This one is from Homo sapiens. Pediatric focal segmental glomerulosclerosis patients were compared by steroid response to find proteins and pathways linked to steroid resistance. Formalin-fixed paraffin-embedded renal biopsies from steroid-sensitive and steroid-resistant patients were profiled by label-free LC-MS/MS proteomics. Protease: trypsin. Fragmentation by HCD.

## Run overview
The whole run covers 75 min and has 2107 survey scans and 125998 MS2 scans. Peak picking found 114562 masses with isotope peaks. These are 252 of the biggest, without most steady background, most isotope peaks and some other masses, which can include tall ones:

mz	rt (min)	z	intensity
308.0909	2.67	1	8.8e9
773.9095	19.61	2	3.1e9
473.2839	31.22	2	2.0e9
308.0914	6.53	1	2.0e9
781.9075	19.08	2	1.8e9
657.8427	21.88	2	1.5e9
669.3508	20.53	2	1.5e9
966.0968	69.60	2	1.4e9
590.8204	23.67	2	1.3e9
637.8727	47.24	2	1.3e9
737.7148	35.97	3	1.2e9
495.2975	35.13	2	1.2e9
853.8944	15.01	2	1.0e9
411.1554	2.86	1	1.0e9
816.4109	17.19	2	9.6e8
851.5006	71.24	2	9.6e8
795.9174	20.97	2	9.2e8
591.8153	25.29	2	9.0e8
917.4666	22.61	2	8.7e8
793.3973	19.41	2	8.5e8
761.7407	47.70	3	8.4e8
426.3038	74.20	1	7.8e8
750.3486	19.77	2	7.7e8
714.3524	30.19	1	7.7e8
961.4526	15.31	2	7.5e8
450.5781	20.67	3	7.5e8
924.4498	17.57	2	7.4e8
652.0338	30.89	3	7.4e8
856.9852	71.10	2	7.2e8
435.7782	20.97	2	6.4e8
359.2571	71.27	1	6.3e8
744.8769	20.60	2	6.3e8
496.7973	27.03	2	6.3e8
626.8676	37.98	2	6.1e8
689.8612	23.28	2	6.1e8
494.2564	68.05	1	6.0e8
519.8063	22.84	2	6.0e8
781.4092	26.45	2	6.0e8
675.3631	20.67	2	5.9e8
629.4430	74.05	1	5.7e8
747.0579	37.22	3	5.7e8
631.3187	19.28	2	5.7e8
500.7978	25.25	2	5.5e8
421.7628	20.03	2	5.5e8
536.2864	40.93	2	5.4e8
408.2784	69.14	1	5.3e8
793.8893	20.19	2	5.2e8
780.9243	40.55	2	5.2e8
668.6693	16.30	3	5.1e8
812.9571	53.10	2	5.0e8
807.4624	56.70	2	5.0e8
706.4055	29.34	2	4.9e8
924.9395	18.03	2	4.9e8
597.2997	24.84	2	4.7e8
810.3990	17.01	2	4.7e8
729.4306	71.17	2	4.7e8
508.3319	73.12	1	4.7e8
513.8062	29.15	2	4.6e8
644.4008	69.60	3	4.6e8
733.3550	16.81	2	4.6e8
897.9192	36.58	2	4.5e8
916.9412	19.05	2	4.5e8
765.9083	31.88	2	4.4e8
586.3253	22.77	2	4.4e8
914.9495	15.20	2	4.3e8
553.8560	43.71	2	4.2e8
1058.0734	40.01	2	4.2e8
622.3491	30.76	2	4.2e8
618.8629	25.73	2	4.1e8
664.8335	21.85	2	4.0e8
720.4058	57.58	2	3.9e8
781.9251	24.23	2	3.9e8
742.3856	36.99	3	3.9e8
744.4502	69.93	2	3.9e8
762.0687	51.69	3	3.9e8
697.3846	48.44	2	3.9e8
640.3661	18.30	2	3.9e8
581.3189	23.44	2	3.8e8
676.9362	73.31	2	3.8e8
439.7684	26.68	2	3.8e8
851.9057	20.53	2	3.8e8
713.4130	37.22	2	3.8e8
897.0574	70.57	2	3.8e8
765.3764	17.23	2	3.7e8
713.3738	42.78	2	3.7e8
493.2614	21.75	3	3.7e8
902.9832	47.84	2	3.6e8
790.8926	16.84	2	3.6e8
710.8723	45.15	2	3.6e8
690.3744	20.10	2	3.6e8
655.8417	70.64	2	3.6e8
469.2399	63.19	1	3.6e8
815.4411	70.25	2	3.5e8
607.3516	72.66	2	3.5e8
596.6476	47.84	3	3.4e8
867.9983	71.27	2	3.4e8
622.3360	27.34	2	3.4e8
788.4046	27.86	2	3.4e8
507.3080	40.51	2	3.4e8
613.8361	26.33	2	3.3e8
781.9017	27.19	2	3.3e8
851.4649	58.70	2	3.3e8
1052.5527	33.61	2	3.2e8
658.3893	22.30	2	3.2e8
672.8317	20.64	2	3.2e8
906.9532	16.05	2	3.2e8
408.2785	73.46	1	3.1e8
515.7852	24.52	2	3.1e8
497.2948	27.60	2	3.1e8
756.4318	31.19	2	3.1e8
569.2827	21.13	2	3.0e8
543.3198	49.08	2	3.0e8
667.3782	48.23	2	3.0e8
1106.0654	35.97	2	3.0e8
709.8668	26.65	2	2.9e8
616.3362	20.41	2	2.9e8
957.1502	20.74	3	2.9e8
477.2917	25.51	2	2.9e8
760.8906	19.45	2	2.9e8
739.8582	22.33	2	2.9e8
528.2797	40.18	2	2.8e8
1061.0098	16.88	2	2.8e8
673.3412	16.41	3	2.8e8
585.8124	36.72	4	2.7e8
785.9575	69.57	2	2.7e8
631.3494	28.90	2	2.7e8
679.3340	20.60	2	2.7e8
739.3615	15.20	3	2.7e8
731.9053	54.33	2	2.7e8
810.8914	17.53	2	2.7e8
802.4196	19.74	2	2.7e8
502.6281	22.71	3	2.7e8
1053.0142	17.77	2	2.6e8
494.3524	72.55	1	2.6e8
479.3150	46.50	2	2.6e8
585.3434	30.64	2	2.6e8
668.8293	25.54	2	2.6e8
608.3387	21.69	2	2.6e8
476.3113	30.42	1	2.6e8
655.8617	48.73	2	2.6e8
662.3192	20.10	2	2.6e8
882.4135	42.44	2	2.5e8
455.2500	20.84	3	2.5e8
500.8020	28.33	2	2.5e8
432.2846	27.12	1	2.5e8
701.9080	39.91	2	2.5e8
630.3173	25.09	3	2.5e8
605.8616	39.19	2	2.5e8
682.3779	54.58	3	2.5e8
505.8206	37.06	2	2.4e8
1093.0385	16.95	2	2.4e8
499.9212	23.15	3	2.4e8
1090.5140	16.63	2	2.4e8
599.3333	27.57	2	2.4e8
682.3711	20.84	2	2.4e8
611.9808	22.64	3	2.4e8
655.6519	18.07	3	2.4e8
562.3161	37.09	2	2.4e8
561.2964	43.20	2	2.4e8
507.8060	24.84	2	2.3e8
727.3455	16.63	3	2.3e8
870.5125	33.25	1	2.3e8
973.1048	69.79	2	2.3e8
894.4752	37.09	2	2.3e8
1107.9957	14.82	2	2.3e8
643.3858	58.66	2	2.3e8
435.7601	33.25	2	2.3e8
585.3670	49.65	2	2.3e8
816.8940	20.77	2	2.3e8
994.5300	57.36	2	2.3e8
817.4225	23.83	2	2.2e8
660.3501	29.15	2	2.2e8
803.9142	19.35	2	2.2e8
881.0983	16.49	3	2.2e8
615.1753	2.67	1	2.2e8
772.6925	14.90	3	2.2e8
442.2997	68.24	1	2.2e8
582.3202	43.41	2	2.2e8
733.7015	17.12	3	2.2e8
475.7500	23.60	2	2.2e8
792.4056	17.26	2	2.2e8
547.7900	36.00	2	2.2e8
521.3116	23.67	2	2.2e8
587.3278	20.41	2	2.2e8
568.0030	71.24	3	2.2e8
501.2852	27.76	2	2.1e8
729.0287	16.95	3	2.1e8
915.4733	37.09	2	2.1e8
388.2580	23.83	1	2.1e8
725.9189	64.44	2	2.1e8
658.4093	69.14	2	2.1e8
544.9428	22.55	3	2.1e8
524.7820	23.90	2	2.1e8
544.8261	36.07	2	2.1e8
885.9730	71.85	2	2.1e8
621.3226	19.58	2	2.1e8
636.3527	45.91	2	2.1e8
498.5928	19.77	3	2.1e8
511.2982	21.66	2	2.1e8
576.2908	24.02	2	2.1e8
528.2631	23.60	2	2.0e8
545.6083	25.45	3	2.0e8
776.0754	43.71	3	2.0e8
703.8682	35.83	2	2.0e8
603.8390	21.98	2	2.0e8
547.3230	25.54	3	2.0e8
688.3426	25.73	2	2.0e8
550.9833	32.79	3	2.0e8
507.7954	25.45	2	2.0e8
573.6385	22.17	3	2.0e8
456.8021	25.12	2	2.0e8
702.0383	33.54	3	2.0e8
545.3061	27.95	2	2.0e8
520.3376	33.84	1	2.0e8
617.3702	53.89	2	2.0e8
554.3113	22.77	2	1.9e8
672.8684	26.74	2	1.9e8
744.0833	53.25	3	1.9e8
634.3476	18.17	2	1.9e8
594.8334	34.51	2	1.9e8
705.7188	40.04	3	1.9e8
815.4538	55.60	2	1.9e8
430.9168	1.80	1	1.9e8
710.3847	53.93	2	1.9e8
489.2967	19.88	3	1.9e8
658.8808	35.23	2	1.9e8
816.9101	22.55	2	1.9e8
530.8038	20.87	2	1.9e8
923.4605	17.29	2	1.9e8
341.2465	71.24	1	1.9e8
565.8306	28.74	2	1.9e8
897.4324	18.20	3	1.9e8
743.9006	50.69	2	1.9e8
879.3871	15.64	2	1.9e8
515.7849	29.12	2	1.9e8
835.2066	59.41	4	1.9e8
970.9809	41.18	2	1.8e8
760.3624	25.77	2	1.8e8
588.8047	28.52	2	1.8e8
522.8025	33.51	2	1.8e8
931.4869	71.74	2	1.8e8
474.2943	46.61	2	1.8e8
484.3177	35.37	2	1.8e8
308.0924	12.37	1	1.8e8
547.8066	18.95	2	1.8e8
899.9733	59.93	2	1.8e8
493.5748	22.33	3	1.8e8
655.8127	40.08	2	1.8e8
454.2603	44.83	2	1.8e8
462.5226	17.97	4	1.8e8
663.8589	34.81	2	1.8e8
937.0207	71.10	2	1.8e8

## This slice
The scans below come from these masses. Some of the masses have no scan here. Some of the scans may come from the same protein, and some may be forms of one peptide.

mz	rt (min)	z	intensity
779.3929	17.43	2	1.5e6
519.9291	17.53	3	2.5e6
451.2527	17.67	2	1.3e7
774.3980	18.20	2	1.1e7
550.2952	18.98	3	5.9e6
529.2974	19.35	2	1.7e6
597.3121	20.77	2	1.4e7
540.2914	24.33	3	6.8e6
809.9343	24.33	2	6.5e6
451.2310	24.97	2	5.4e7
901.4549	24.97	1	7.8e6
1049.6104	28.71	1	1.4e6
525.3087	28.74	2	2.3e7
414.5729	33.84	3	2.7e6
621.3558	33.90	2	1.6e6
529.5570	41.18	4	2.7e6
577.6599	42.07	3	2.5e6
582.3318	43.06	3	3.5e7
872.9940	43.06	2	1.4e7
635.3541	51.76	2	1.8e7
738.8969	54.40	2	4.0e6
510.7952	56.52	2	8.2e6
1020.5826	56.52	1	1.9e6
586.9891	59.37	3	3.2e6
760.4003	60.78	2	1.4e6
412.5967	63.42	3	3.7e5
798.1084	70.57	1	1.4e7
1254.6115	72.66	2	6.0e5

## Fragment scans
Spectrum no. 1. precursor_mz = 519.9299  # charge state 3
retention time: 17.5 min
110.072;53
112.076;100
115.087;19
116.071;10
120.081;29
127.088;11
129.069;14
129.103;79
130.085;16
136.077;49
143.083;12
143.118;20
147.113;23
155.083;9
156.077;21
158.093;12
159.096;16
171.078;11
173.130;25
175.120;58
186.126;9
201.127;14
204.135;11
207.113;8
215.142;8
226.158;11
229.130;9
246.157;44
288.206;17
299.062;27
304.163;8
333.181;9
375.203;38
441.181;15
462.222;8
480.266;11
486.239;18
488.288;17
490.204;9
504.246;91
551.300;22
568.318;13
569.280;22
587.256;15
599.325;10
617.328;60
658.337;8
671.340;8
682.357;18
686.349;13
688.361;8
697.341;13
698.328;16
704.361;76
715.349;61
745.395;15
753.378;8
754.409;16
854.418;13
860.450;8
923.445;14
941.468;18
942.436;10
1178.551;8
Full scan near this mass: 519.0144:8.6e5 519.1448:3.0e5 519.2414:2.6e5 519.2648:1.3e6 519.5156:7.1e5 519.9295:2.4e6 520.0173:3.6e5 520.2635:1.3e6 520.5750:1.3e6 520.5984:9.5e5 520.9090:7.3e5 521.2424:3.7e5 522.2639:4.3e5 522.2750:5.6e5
Match: KPPMDEK(fo)SLEEAR
ID confidence: 90%
From: Glutathione S-transferase A1 (GSTA1, P08263) (or a close relative)
Assignments: 158.093 = y1-NH3; 175.120 = y1; 226.158 = b2; 229.130 = y2-NH3; 246.157 = y2; 375.203 = y3; 441.181 = int. PPMD; 462.222 = b8-H2O++; 486.239 = y4-H2O; 504.246 = y4; 569.280 = b5; 599.325 = y5-H2O; 617.328 = y5; 686.349 = y6-H2O; 698.328 = b6; 704.361 = y6; 715.349 = y12++; 854.418 = b7; 860.450 = y7; 923.445 = b8-H2O

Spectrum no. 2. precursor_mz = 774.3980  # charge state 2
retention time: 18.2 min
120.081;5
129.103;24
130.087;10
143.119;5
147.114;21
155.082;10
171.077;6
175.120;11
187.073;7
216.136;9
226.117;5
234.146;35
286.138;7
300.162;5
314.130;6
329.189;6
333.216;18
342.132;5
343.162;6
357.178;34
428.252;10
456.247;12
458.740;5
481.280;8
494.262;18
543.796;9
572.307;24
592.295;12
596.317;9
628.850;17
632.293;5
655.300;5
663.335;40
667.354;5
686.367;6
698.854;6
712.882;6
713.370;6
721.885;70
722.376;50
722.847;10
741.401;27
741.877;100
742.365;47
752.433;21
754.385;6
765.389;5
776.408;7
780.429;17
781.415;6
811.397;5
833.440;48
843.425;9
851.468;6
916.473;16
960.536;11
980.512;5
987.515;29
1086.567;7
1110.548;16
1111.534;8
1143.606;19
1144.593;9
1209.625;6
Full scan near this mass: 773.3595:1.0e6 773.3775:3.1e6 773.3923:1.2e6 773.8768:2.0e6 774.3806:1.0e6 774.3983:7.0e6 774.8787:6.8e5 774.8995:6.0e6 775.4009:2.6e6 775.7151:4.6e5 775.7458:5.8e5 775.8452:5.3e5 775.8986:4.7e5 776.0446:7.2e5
Match: none found

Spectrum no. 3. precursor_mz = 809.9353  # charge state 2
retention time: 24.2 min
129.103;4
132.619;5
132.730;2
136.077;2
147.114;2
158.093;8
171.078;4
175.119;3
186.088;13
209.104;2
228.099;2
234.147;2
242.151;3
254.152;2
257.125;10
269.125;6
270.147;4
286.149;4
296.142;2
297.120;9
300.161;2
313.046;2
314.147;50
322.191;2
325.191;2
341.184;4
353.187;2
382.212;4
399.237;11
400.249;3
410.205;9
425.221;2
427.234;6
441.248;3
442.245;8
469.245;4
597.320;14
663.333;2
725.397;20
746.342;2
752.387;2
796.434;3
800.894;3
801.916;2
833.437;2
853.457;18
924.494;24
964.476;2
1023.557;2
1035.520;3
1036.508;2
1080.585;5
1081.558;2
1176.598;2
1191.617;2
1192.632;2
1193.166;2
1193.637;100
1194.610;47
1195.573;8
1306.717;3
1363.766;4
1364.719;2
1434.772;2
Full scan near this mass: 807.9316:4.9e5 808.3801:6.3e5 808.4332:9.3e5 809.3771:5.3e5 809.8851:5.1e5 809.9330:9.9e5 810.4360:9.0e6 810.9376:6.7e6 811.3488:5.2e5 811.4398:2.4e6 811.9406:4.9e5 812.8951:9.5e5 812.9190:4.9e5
Match: KADIGVAMGIAGSDVSK
ID confidence: 90%
From: Sodium/potassium-transporting ATPase subunit alpha-1 (ATP1A1, P05023) (or a close relative)
Assignments: 129.103 = y1-H2O; 147.114 = y1; 234.147 = y2; 663.333 = y7; 833.437 = y9; 964.476 = y10; 1035.520 = y11; 1191.617 = y13

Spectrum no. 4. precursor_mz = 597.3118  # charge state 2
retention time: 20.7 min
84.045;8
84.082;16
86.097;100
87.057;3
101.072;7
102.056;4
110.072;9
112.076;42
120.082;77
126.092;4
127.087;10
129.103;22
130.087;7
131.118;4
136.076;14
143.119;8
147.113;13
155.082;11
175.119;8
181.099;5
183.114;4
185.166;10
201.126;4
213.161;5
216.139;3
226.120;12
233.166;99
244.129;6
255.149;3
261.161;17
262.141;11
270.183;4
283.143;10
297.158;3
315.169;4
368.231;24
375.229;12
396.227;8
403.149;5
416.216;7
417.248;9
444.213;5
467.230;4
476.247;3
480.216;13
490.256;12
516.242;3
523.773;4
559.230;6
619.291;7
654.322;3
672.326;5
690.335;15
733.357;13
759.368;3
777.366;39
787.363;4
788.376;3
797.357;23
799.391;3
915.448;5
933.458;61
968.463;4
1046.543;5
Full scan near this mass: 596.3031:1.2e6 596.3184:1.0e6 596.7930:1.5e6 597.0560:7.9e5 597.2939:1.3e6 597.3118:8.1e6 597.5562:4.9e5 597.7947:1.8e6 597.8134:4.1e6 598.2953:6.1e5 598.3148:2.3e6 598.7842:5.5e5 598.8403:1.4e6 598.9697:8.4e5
Match: FIK(fo)SAEDLDK
ID confidence: 90%
From: Glutathione S-transferase A1 (GSTA1, P08263) (or a close relative)
Assignments: 84.045 = imm(E-H2O); 84.082 = imm(K-NH3); 86.097 = imm(L/I); 102.056 = imm(E); 120.082 = imm(F); 129.103 = y1-H2O; 130.087 = y1-NH3; 147.113 = y1; 233.166 = a2; 244.129 = y2-H2O; 261.161 = b2; 262.141 = y2; 270.183 = int. IK(fo); 297.158 = int. K(fo)SA-H2O; 315.169 = int. K(fo)SA; 375.229 = y3; 403.149 = int. SAED; 417.248 = b3; 444.213 = int. K(fo)SAE; 467.230 = y8++; 490.256 = y4; 523.773 = y9++; 619.291 = y5; 672.326 = y6-H2O; 690.335 = y6; 777.366 = y7; 915.448 = b8-NH3; 933.458 = y8; 1046.543 = y9

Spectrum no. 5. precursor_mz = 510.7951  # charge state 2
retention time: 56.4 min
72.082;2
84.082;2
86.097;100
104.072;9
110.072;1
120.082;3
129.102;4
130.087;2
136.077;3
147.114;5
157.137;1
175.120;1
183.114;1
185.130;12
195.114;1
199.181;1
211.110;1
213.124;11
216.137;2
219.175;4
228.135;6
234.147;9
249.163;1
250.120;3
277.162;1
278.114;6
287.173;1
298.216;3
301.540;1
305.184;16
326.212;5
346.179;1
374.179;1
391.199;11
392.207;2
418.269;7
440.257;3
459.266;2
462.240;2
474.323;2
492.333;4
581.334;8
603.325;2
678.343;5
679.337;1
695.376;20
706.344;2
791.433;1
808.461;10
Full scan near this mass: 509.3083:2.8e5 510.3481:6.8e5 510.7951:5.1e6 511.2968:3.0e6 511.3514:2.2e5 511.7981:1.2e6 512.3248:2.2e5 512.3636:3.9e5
Match: (fo)-AILNYIASK
ID confidence: 85%
From: Glutathione S-transferase A1 (GSTA1, P08263) (or a close relative)
Assignments: 84.082 = imm(K-NH3); 86.097 = imm(L/I); 129.102 = y1-H2O; 130.087 = y1-NH3; 136.077 = imm(Y); 147.114 = y1; 185.130 = a2; 195.114 = b2-H2O; 213.124 = b2; 216.137 = y2-H2O; 228.135 = int. LN; 234.147 = y2; 250.120 = int. NY-CO; 278.114 = int. NY; 287.173 = y3-H2O; 298.216 = a3; 305.184 = y3; 326.212 = b3; 391.199 = int. LNY; 418.269 = y4; 440.257 = b4; 462.240 = int. NYIA; 581.334 = y5; 603.325 = b5; 678.343 = y6-NH3; 695.376 = y6; 791.433 = y7-NH3; 808.461 = y7

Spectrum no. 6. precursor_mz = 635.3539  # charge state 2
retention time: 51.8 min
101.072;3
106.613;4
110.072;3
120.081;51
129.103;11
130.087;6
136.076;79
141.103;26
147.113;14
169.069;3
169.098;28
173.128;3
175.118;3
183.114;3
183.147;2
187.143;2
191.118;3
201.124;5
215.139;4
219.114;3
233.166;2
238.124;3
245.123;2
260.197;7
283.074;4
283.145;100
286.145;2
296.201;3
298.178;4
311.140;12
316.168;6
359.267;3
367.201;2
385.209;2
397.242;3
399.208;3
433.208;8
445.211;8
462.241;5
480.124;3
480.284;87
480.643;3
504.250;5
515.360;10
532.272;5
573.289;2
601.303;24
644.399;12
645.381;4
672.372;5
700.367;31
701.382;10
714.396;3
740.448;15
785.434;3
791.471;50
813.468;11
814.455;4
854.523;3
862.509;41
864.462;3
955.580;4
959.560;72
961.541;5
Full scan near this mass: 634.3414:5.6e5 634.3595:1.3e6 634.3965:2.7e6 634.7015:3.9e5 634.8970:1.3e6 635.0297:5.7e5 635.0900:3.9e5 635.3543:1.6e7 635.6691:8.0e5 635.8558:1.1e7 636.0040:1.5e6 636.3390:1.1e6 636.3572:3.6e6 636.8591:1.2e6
Match: YFPAFEK(fo)VLK
ID confidence: 90%
From: Glutathione S-transferase A1 (GSTA1, P08263) (or a close relative)
Assignments: 120.081 = imm(F); 129.103 = y1-H2O; 130.087 = y1-NH3; 136.076 = imm(Y); 141.103 = int. PA-CO; 147.113 = y1; 169.098 = int. PA; 191.118 = int. AF-CO; 219.114 = int. AF; 260.197 = y2; 283.145 = a2; 311.140 = b2; 316.168 = int. FPA; 359.267 = y3; 367.201 = int. EK(fo)V-H2O; 385.209 = int. EK(fo)V; 433.208 = int. FEK(fo); 445.211 = int. PAFE; 480.284 = y8++; 504.250 = int. AFEK(fo); 515.360 = y4; 601.303 = int. PAFEK(fo); 644.399 = y5; 700.367 = int. PAFEK(fo)V; 791.471 = y6; 862.509 = y7; 959.560 = y8

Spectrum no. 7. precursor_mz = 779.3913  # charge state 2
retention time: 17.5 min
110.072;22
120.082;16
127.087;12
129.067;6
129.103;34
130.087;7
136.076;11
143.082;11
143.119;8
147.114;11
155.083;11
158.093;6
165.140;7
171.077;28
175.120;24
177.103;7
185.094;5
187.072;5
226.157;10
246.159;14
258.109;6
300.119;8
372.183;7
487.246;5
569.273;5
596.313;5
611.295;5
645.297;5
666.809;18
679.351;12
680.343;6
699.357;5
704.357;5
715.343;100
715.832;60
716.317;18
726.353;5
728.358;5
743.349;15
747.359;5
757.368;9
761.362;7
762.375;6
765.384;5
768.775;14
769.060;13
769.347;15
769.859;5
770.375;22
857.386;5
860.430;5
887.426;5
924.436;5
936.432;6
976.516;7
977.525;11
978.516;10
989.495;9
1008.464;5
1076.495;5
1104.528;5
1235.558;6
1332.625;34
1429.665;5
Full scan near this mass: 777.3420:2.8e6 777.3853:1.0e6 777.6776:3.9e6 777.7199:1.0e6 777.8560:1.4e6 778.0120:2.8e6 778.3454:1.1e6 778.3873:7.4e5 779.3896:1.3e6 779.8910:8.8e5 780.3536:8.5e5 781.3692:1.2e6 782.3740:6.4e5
The same neutral mass as scan 1, in a different charge state and at about the same time. Shared peaks include scan 1's b2, b5, y1, y2, y6 and y12++.
Match: KPPMDEK(fo)SLEEAR
ID confidence: 80%
From: Glutathione S-transferase A1 (GSTA1, P08263) (or a close relative), if the peptide is right
Assignments: 158.093 = y1-NH3; 175.120 = y1; 226.157 = b2; 246.159 = y2; 569.273 = b5; 666.809 = y11++; 704.357 = y6; 715.343 = y12++; 770.375 = parent-H2O++; 924.436 = b8-NH3; 989.495 = y8; 1104.528 = y9; 1235.558 = y10; 1332.625 = y11; 1429.665 = y12

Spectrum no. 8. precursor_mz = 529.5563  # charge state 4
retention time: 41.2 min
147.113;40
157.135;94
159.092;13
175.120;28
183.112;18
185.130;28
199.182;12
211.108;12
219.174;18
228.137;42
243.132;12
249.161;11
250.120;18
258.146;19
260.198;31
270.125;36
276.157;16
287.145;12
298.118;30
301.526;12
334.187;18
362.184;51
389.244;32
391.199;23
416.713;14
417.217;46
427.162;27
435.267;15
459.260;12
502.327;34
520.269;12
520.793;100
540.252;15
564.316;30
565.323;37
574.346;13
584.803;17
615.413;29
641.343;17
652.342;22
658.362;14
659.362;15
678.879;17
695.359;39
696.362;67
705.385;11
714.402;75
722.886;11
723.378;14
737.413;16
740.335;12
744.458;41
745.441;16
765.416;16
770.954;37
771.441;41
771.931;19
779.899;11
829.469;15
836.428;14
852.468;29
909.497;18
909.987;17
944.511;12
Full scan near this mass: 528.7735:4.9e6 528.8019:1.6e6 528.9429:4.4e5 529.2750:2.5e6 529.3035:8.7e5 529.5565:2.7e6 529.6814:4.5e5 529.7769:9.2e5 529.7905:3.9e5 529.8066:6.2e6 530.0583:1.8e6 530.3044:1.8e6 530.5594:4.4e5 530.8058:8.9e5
Match: no reliable match

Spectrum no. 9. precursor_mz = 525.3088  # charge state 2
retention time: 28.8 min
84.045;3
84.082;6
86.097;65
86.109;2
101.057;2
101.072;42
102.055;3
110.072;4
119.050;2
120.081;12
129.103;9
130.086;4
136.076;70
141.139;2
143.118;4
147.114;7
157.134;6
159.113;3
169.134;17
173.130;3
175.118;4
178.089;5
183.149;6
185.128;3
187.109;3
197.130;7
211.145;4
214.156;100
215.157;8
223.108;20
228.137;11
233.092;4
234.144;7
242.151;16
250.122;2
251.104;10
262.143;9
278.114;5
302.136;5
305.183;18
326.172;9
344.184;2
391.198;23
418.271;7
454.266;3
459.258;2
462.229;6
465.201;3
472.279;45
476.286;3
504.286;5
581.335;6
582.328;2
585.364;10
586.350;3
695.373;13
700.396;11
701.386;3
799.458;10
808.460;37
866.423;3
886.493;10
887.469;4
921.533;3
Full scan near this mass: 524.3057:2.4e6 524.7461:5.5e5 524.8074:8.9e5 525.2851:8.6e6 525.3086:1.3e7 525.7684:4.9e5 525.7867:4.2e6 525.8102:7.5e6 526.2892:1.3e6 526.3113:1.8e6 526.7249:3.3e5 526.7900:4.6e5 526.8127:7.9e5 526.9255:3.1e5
Against scan 5, the neutral mass is about 29.03 Da heavier. Recurring here: scan 5's y1, y2, y3, y4, y5, y6 and y7. Shifted by that mass: scan 5's b2 to 242.151.
Match: (cam)-AILNYIASK
ID confidence: 85%
From: Glutathione S-transferase A1 (GSTA1, P08263) (or a close relative)
Assignments: 84.082 = imm(K-NH3); 86.097 = imm(L/I); 101.072 = a1; 129.103 = y1-H2O; 130.086 = y1-NH3; 136.076 = imm(Y); 147.114 = y1; 157.134 = int. IA-CO; 185.128 = int. IA; 214.156 = a2; 228.137 = int. LN; 234.144 = y2; 242.151 = b2; 250.122 = int. NY-CO; 278.114 = int. NY; 305.183 = y3; 391.198 = int. LNY; 418.271 = y4; 504.286 = int. ILNY; 581.335 = y5; 695.373 = y6; 808.460 = y7; 921.533 = y8

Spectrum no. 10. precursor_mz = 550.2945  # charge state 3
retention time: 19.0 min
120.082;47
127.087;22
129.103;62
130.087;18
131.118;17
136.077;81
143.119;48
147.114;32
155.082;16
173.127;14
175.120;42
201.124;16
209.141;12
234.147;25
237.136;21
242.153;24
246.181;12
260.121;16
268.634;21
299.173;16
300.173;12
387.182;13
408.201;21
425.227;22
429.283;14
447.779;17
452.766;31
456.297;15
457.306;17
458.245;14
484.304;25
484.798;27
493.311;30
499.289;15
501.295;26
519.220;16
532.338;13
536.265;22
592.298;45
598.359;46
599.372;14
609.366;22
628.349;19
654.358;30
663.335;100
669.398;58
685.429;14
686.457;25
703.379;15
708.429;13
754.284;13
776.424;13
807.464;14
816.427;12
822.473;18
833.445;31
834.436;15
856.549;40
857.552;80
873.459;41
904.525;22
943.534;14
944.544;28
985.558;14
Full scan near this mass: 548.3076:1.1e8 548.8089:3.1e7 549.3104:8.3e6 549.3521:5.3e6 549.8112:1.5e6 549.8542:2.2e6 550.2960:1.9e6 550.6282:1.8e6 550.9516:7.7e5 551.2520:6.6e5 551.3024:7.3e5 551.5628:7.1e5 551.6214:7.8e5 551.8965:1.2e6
Relative to scan 3, this peptide measures about 30.01 Da heavier. Recurring here: scan 3's y1, y2, y7 and y9.
Match: K(me)ADIGVAM(ox)GIAGSDVSK
ID confidence: 85%
From: Sodium/potassium-transporting ATPase subunit alpha-1 (ATP1A1, P05023) (or a close relative)
Assignments: 129.103 = y1-H2O; 130.087 = y1-NH3; 147.114 = y1; 234.147 = y2; 242.153 = int. GIA; 299.173 = int. GIAG; 499.289 = b5; 592.298 = y6; 598.359 = b6; 663.335 = y7; 669.398 = b7; 776.424 = y8; 816.427 = b8; 833.445 = y9; 873.459 = b9

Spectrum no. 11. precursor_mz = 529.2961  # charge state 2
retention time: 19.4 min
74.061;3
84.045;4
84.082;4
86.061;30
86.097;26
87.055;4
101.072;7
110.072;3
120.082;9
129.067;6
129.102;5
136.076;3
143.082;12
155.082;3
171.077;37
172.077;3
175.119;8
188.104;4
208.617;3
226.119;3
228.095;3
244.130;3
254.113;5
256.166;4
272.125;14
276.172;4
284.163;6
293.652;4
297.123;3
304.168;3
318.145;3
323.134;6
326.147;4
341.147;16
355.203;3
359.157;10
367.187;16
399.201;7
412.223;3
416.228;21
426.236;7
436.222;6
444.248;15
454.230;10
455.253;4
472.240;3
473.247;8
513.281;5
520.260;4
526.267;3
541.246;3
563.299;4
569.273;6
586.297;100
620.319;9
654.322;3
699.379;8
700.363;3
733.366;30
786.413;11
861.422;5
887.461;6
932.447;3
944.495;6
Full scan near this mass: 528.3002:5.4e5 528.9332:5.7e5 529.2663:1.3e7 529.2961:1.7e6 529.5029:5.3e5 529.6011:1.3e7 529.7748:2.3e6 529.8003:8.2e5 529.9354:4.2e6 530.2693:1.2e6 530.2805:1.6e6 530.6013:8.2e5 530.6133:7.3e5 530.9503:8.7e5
Match: unidentified

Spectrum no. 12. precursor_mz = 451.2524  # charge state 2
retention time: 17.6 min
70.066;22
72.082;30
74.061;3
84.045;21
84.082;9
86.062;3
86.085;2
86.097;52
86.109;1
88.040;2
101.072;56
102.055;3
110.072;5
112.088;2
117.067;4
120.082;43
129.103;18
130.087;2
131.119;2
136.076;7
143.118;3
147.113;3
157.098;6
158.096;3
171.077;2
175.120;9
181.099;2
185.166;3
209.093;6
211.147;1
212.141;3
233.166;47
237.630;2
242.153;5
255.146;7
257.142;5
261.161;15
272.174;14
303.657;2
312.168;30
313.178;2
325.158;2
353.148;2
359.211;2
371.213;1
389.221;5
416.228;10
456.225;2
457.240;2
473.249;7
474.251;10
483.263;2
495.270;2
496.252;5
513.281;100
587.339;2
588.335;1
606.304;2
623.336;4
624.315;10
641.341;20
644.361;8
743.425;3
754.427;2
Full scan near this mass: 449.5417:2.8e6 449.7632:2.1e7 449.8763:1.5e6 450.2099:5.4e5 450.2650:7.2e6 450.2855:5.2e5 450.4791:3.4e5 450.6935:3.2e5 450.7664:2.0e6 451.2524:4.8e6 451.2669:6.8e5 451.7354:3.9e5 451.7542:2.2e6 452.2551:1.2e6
Match: FLQPGSPR
ID confidence: 99%
From: Glutathione S-transferase A1 (GSTA1, P08263) (or a close relative)
Assignments: 70.066 = imm(P); 84.045 = imm(Q-NH3); 86.097 = imm(L/I); 101.072 = imm(Q); 112.088 = imm(R-NH3); 120.082 = imm(F); 158.096 = y1-NH3; 175.120 = y1; 233.166 = a2; 242.153 = int. LQ; 255.146 = y2-NH3; 257.142 = y5++; 261.161 = b2; 272.174 = y2; 312.168 = y6-H2O++; 371.213 = b3-H2O; 389.221 = b3; 416.228 = y4; 495.270 = y5-H2O; 496.252 = y5-NH3; 513.281 = y5; 623.336 = y6-H2O; 624.315 = y6-NH3; 641.341 = y6; 754.427 = y7

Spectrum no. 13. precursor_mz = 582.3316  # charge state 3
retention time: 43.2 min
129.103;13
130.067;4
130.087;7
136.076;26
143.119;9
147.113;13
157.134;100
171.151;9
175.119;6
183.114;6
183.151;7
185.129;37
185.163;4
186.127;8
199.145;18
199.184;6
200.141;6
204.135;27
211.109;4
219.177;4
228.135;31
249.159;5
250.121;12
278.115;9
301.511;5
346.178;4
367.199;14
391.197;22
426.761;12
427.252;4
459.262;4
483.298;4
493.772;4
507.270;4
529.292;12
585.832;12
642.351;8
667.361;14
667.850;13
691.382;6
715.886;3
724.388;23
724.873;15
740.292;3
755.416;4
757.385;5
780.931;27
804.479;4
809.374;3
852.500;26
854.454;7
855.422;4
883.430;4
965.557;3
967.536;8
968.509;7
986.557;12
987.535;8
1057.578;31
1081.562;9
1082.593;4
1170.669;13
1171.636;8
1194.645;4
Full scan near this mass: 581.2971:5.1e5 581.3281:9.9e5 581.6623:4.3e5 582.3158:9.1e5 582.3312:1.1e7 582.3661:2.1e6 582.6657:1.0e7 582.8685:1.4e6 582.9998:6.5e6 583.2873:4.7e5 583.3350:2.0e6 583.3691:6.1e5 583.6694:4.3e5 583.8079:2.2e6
Match: AILNYIASK(me)YNLYGK
ID confidence: 85%
From: Glutathione S-transferase A1 (GSTA1, P08263) (or a close relative)
Assignments: 129.103 = y1-H2O; 130.087 = y1-NH3; 136.076 = imm(Y); 147.113 = y1; 157.134 = a2; 185.129 = b2; 200.141 = int. LN-CO; 204.135 = y2; 228.135 = int. LN; 250.121 = int. NY-CO; 278.115 = int. NY; 367.199 = y3; 391.197 = int. LNY; 493.772 = y8++; 529.292 = y9++; 585.832 = y10++; 667.361 = y11++; 715.886 = y12-NH3++; 724.388 = y12++; 757.385 = y6; 780.931 = y13++; 968.509 = y8-H2O; 1057.578 = y9; 1170.669 = y10

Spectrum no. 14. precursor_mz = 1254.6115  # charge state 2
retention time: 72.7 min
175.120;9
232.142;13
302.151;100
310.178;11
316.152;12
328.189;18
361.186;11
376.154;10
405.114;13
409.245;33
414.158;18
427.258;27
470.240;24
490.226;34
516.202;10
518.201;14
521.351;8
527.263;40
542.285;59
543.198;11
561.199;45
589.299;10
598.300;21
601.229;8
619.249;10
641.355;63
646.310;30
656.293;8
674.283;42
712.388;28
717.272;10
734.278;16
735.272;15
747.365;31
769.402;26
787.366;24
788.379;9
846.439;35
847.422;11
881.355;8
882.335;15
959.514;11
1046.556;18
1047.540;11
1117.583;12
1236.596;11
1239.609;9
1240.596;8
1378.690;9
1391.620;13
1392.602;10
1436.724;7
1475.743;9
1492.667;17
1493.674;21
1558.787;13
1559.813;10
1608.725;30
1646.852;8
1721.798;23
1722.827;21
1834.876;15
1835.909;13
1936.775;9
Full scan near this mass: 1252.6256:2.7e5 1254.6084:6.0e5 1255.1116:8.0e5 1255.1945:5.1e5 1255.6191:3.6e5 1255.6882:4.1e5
Match: (fo)-QAADM(ox)ILLDDNFASIVTGVEEGR
ID confidence: 90%
From: Sodium/potassium-transporting ATPase subunit alpha-1 (ATP1A1, P05023) (or a close relative)
Assignments: 175.120 = y1; 232.142 = y2; 361.186 = y3; 376.154 = int. DM(ox)I; 414.158 = b4; 490.226 = y4; 561.199 = b5; 589.299 = y5; 646.310 = y6; 674.283 = b6; 747.365 = y7; 787.366 = b7; 846.439 = y8; 959.514 = y9; 1046.556 = y10; 1117.583 = y11; 1378.690 = y13; 1391.620 = b12; 1608.725 = y15

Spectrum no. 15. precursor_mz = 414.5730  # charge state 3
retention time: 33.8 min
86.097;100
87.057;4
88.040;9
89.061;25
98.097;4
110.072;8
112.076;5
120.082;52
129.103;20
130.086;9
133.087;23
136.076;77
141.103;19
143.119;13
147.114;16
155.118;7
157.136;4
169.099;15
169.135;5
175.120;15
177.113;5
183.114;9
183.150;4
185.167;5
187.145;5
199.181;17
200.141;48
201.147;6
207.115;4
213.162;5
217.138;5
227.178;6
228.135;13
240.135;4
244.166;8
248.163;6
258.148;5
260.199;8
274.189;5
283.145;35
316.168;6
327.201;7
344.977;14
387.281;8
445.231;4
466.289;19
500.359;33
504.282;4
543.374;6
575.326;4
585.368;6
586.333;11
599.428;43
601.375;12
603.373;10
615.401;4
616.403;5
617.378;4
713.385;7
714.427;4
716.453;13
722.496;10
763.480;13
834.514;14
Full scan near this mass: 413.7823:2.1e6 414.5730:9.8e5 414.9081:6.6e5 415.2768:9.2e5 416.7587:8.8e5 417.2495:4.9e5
Relative to scan 6, the neutral mass is about 28.00 Da lighter. The peaks in common include scan 6's y1 and y2. Moved by the same mass, divided by the ion's charge: that scan's y5 to 616.403, y6 to 763.480, y7 to 834.514, y8++ to 466.289.
Match: YFPAFEKVLK
ID confidence: 99%
From: Glutathione S-transferase A1 (GSTA1, P08263) (or a close relative)
Assignments: 86.097 = imm(L/I); 120.082 = imm(F); 129.103 = y1-H2O; 130.086 = y1-NH3; 136.076 = imm(Y); 147.114 = y1; 260.199 = y2; 283.145 = a2; 316.168 = int. FPA; 466.289 = y8++; 504.282 = int. FEKV; 616.403 = y5; 763.480 = y6; 834.514 = y7

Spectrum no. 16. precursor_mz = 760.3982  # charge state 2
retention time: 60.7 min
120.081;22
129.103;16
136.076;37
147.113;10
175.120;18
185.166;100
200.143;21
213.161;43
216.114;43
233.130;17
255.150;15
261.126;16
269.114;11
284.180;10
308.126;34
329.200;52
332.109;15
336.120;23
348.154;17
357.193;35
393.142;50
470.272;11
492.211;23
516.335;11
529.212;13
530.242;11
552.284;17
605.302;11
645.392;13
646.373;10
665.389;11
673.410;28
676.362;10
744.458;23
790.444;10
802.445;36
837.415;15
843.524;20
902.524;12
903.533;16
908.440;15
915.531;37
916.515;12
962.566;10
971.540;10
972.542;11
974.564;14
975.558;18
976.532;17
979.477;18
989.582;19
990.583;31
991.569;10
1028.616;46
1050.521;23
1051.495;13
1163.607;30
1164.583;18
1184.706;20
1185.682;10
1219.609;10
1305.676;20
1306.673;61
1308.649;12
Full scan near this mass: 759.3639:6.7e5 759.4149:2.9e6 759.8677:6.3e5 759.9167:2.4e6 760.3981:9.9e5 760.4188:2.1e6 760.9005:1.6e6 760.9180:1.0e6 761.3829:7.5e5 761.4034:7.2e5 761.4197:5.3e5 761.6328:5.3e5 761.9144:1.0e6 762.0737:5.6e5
Match: (cam)-WLLAAAGVEFEEK
ID confidence: 70%
From: Glutathione S-transferase A1 (GSTA1, P08263) (or a close relative), if the peptide is right
Assignments: 120.081 = imm(F); 129.103 = y1-H2O; 147.113 = y1; 216.114 = a1; 329.200 = a2; 357.193 = b2; 470.272 = b3; 665.389 = b6-H2O; 837.415 = y7; 908.440 = y8; 979.477 = y9; 1050.521 = y10; 1163.607 = y11

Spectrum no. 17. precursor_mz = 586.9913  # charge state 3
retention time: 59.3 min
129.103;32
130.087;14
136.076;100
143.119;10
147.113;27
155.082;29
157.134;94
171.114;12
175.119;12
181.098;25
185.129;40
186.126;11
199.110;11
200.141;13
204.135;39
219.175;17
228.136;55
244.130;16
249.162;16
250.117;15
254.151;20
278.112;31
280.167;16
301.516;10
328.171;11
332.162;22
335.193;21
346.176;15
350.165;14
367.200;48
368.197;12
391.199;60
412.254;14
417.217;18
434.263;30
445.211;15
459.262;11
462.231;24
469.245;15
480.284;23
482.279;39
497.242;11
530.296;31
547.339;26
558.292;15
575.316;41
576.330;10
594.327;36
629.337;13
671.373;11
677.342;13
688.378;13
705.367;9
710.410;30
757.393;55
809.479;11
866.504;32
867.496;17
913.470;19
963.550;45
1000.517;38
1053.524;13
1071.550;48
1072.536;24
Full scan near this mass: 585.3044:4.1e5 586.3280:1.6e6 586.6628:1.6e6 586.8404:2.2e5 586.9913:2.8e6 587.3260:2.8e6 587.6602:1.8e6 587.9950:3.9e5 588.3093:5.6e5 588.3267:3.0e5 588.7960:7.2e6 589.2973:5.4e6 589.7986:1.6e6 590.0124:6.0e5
Against scan 13, this peptide measures about 13.98 Da heavier. Recurring here: that scan's b2, y1, y2, y3 and y6. Moved by the same mass: that scan's y9 to 1071.550.
Match: AILNYIASK(fo)YNLYGK
ID confidence: 90%
From: Glutathione S-transferase A1 (GSTA1, P08263) (or a close relative)
Assignments: 129.103 = y1-H2O; 130.087 = y1-NH3; 136.076 = imm(Y); 147.113 = y1; 157.134 = a2; 185.129 = b2; 186.126 = y2-H2O; 200.141 = int. LN-CO; 204.135 = y2; 228.136 = int. LN; 244.130 = int. SK(fo); 250.117 = int. NY-CO; 278.112 = int. NY; 367.200 = y3; 391.199 = int. LNY; 412.254 = b4; 480.284 = y4; 558.292 = b5-NH3; 575.316 = b5; 594.327 = y5; 671.373 = b6-NH3; 757.393 = y6; 1000.517 = y8; 1071.550 = y9

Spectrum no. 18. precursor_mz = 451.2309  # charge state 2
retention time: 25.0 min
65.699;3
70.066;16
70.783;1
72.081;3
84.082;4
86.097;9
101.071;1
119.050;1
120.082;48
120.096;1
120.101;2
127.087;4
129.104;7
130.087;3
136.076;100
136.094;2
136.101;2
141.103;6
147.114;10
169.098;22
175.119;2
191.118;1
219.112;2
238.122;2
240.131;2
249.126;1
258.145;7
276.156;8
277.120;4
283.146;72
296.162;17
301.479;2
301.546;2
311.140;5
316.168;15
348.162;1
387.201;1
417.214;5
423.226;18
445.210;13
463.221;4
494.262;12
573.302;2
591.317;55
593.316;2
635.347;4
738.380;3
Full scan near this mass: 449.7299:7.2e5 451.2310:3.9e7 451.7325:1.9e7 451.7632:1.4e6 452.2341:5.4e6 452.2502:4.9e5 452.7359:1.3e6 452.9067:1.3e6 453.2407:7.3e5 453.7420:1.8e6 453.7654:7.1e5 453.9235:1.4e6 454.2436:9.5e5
Compared with scan 15, the neutral mass is about 340.25 Da lighter. The peaks in common include that scan's y1. Shifted by that mass, divided by the ion's charge: scan 15's y5 to 276.156 (y2 here), y6 to 423.226 (y3 here), y7 to 494.262 (y4 here), y8++ to 296.162 (y5++ here).
Match: YFPAFEK
ID confidence: 99%
From: Glutathione S-transferase A1 (GSTA1, P08263) (or a close relative)
Assignments: 70.066 = imm(P); 84.082 = imm(K-NH3); 120.082 = imm(F); 129.104 = y1-H2O; 130.087 = y1-NH3; 136.076 = imm(Y); 141.103 = int. PA-CO; 147.114 = y1; 169.098 = int. PA; 191.118 = int. AF-CO; 219.112 = int. AF; 249.126 = int. FE-CO; 258.145 = y2-H2O; 276.156 = y2; 277.120 = int. FE; 283.146 = a2; 296.162 = y5++; 311.140 = b2; 316.168 = int. FPA; 423.226 = y3; 445.210 = int. PAFE; 494.262 = y4; 573.302 = y5-H2O; 591.317 = y5; 738.380 = y6

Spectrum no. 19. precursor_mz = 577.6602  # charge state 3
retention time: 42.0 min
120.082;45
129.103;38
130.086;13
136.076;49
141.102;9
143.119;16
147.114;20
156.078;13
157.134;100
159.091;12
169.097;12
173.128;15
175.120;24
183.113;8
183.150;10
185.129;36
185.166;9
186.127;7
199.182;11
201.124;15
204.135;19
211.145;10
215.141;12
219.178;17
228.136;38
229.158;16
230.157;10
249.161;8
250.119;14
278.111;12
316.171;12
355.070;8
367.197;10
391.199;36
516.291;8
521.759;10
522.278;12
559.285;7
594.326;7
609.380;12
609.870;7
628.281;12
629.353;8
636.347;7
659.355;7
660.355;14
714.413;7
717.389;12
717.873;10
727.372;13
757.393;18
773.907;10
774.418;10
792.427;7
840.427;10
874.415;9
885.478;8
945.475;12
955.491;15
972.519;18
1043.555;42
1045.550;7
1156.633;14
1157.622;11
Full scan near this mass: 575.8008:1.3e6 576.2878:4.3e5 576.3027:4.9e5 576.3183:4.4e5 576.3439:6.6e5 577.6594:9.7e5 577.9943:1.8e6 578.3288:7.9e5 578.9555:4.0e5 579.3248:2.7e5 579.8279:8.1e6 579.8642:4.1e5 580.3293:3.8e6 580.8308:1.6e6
Against scan 13, this peptide measures about 14.01 Da lighter. Shared peaks include scan 13's b2, y1, y2, y3 and y6. Moved by the same mass, divided by the ion's charge: scan 13's y9 to 1043.555, y9++ to 522.278, y10 to 1156.633, y11++ to 660.355, y13++ to 773.907.
Match: AILNYIASKYNLYGK
ID confidence: 99%
From: Glutathione S-transferase A1 (GSTA1, P08263) (or a close relative)
Assignments: 129.103 = y1-H2O; 130.086 = y1-NH3; 136.076 = imm(Y); 147.114 = y1; 157.134 = a2; 185.129 = b2; 204.135 = y2; 367.197 = y3; 391.199 = int. LNY; 522.278 = y9++; 594.326 = y5; 660.355 = y11++; 757.393 = y6; 773.907 = y13++; 885.478 = y7; 955.491 = y8-NH3; 972.519 = y8; 1043.555 = y9; 1156.633 = y10

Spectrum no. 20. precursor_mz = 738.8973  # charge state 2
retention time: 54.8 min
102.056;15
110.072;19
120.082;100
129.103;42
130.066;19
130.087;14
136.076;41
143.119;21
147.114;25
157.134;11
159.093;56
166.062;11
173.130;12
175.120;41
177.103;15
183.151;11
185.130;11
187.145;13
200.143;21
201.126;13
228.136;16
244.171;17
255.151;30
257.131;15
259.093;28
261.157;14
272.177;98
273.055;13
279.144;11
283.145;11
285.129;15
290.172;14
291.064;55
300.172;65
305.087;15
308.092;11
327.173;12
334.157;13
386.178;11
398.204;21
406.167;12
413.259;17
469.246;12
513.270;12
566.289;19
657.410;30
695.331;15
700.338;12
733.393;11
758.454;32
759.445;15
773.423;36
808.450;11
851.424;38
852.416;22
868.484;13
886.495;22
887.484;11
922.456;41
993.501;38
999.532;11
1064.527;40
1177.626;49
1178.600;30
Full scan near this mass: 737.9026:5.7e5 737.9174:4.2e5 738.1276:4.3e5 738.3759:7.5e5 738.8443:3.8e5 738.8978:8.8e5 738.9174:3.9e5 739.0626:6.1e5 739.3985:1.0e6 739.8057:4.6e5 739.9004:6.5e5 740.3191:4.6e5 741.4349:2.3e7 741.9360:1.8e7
Match: WLLAAAGVEFEE(me)K
ID confidence: 85%
From: Glutathione S-transferase A1 (GSTA1, P08263) (or a close relative)
Assignments: 102.056 = imm(E); 120.082 = imm(F); 129.103 = y1-H2O; 130.087 = y1-NH3; 147.114 = y1; 157.134 = int. LA-CO; 159.093 = imm(W); 185.130 = int. LA; 228.136 = int. AGV; 272.177 = a2; 290.172 = y2; 300.172 = b2; 406.167 = int. EFE; 413.259 = b3; 566.289 = y4; 695.331 = y5; 851.424 = y7; 922.456 = y8; 993.501 = y9; 1064.527 = y10; 1177.626 = y11

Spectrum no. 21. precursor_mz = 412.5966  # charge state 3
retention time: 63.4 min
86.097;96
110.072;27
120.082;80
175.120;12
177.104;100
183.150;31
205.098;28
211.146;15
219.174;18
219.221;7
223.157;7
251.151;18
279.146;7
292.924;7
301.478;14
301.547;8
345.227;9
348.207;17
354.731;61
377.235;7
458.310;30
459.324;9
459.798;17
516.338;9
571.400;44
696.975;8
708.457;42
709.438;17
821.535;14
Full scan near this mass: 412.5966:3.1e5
Match: GFLPIHLLGLR
ID confidence: 99%
From: Sodium/potassium-transporting ATPase subunit alpha-1 (ATP1A1, P05023)
Assignments: 86.097 = imm(L/I); 110.072 = imm(H); 120.082 = imm(F); 175.120 = y1; 177.104 = a2; 183.150 = int. LP-CO; 205.098 = b2; 211.146 = int. LP; 223.157 = int. IH-CO; 251.151 = int. IH; 345.227 = y3; 348.207 = int. PIH; 354.731 = y6++; 458.310 = y4; 459.798 = y8++; 516.338 = y9++; 571.400 = y5; 708.457 = y6; 821.535 = y7

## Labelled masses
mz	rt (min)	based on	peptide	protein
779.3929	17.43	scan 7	KPPMDEK(fo)SLEEAR (uncertain)	GSTA1 (or a close relative), if the peptide is right
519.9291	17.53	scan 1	KPPMDEK(fo)SLEEAR	GSTA1 (or a close relative)
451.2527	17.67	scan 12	FLQPGSPR	GSTA1 (or a close relative)
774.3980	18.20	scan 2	no label	-
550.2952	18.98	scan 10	K(me)ADIGVAM(ox)GIAGSDVSK	ATP1A1 (or a close relative)
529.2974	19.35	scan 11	no label	-
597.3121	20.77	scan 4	FIK(fo)SAEDLDK	GSTA1 (or a close relative)
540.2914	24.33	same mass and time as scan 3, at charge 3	KADIGVAMGIAGSDVSK	ATP1A1 (or a close relative)
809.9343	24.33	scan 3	KADIGVAMGIAGSDVSK	ATP1A1 (or a close relative)
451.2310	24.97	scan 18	YFPAFEK	GSTA1 (or a close relative)
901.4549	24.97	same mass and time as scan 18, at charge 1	YFPAFEK	GSTA1 (or a close relative)
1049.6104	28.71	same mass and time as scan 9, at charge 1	(cam)-AILNYIASK	GSTA1 (or a close relative)
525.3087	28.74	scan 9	(cam)-AILNYIASK	GSTA1 (or a close relative)
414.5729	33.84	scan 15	YFPAFEKVLK	GSTA1 (or a close relative)
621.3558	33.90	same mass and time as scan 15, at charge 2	YFPAFEKVLK	GSTA1 (or a close relative)
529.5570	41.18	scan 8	no label	-
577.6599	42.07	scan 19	AILNYIASKYNLYGK	GSTA1 (or a close relative)
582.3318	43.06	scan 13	AILNYIASK(me)YNLYGK	GSTA1 (or a close relative)
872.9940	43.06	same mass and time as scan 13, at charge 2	AILNYIASK(me)YNLYGK	GSTA1 (or a close relative)
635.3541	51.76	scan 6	YFPAFEK(fo)VLK	GSTA1 (or a close relative)
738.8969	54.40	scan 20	WLLAAAGVEFEE(me)K	GSTA1 (or a close relative)
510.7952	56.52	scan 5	(fo)-AILNYIASK	GSTA1 (or a close relative)
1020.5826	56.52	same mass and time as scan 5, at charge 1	(fo)-AILNYIASK	GSTA1 (or a close relative)
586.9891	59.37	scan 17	AILNYIASK(fo)YNLYGK	GSTA1 (or a close relative)
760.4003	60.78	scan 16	(cam)-WLLAAAGVEFEEK (uncertain)	GSTA1 (or a close relative), if the peptide is right
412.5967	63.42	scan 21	GFLPIHLLGLR	ATP1A1
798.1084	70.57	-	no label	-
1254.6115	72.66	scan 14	(fo)-QAADM(ox)ILLDDNFASIVTGVEEGR	ATP1A1 (or a close relative)

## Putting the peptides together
- Scans 1, 4, 5, 6, 9, 12, 13, 15, 17, 18, 19 and 20: 8 peptides of Glutathione S-transferase A1 (GSTA1, P08263). These scans cover residues 21-43, 70-84, 132-141 and 197-217 of its 222 residues. Each could also come from a close relative. Scans 7 and 16 may belong here too.
- Scans 3, 10, 14 and 21: 3 peptides of Sodium/potassium-transporting ATPase subunit alpha-1 (ATP1A1, P05023). These scans cover residues 727-766 and 877-887 of its 1023 residues. 2 of the peptides could also come from a close relative.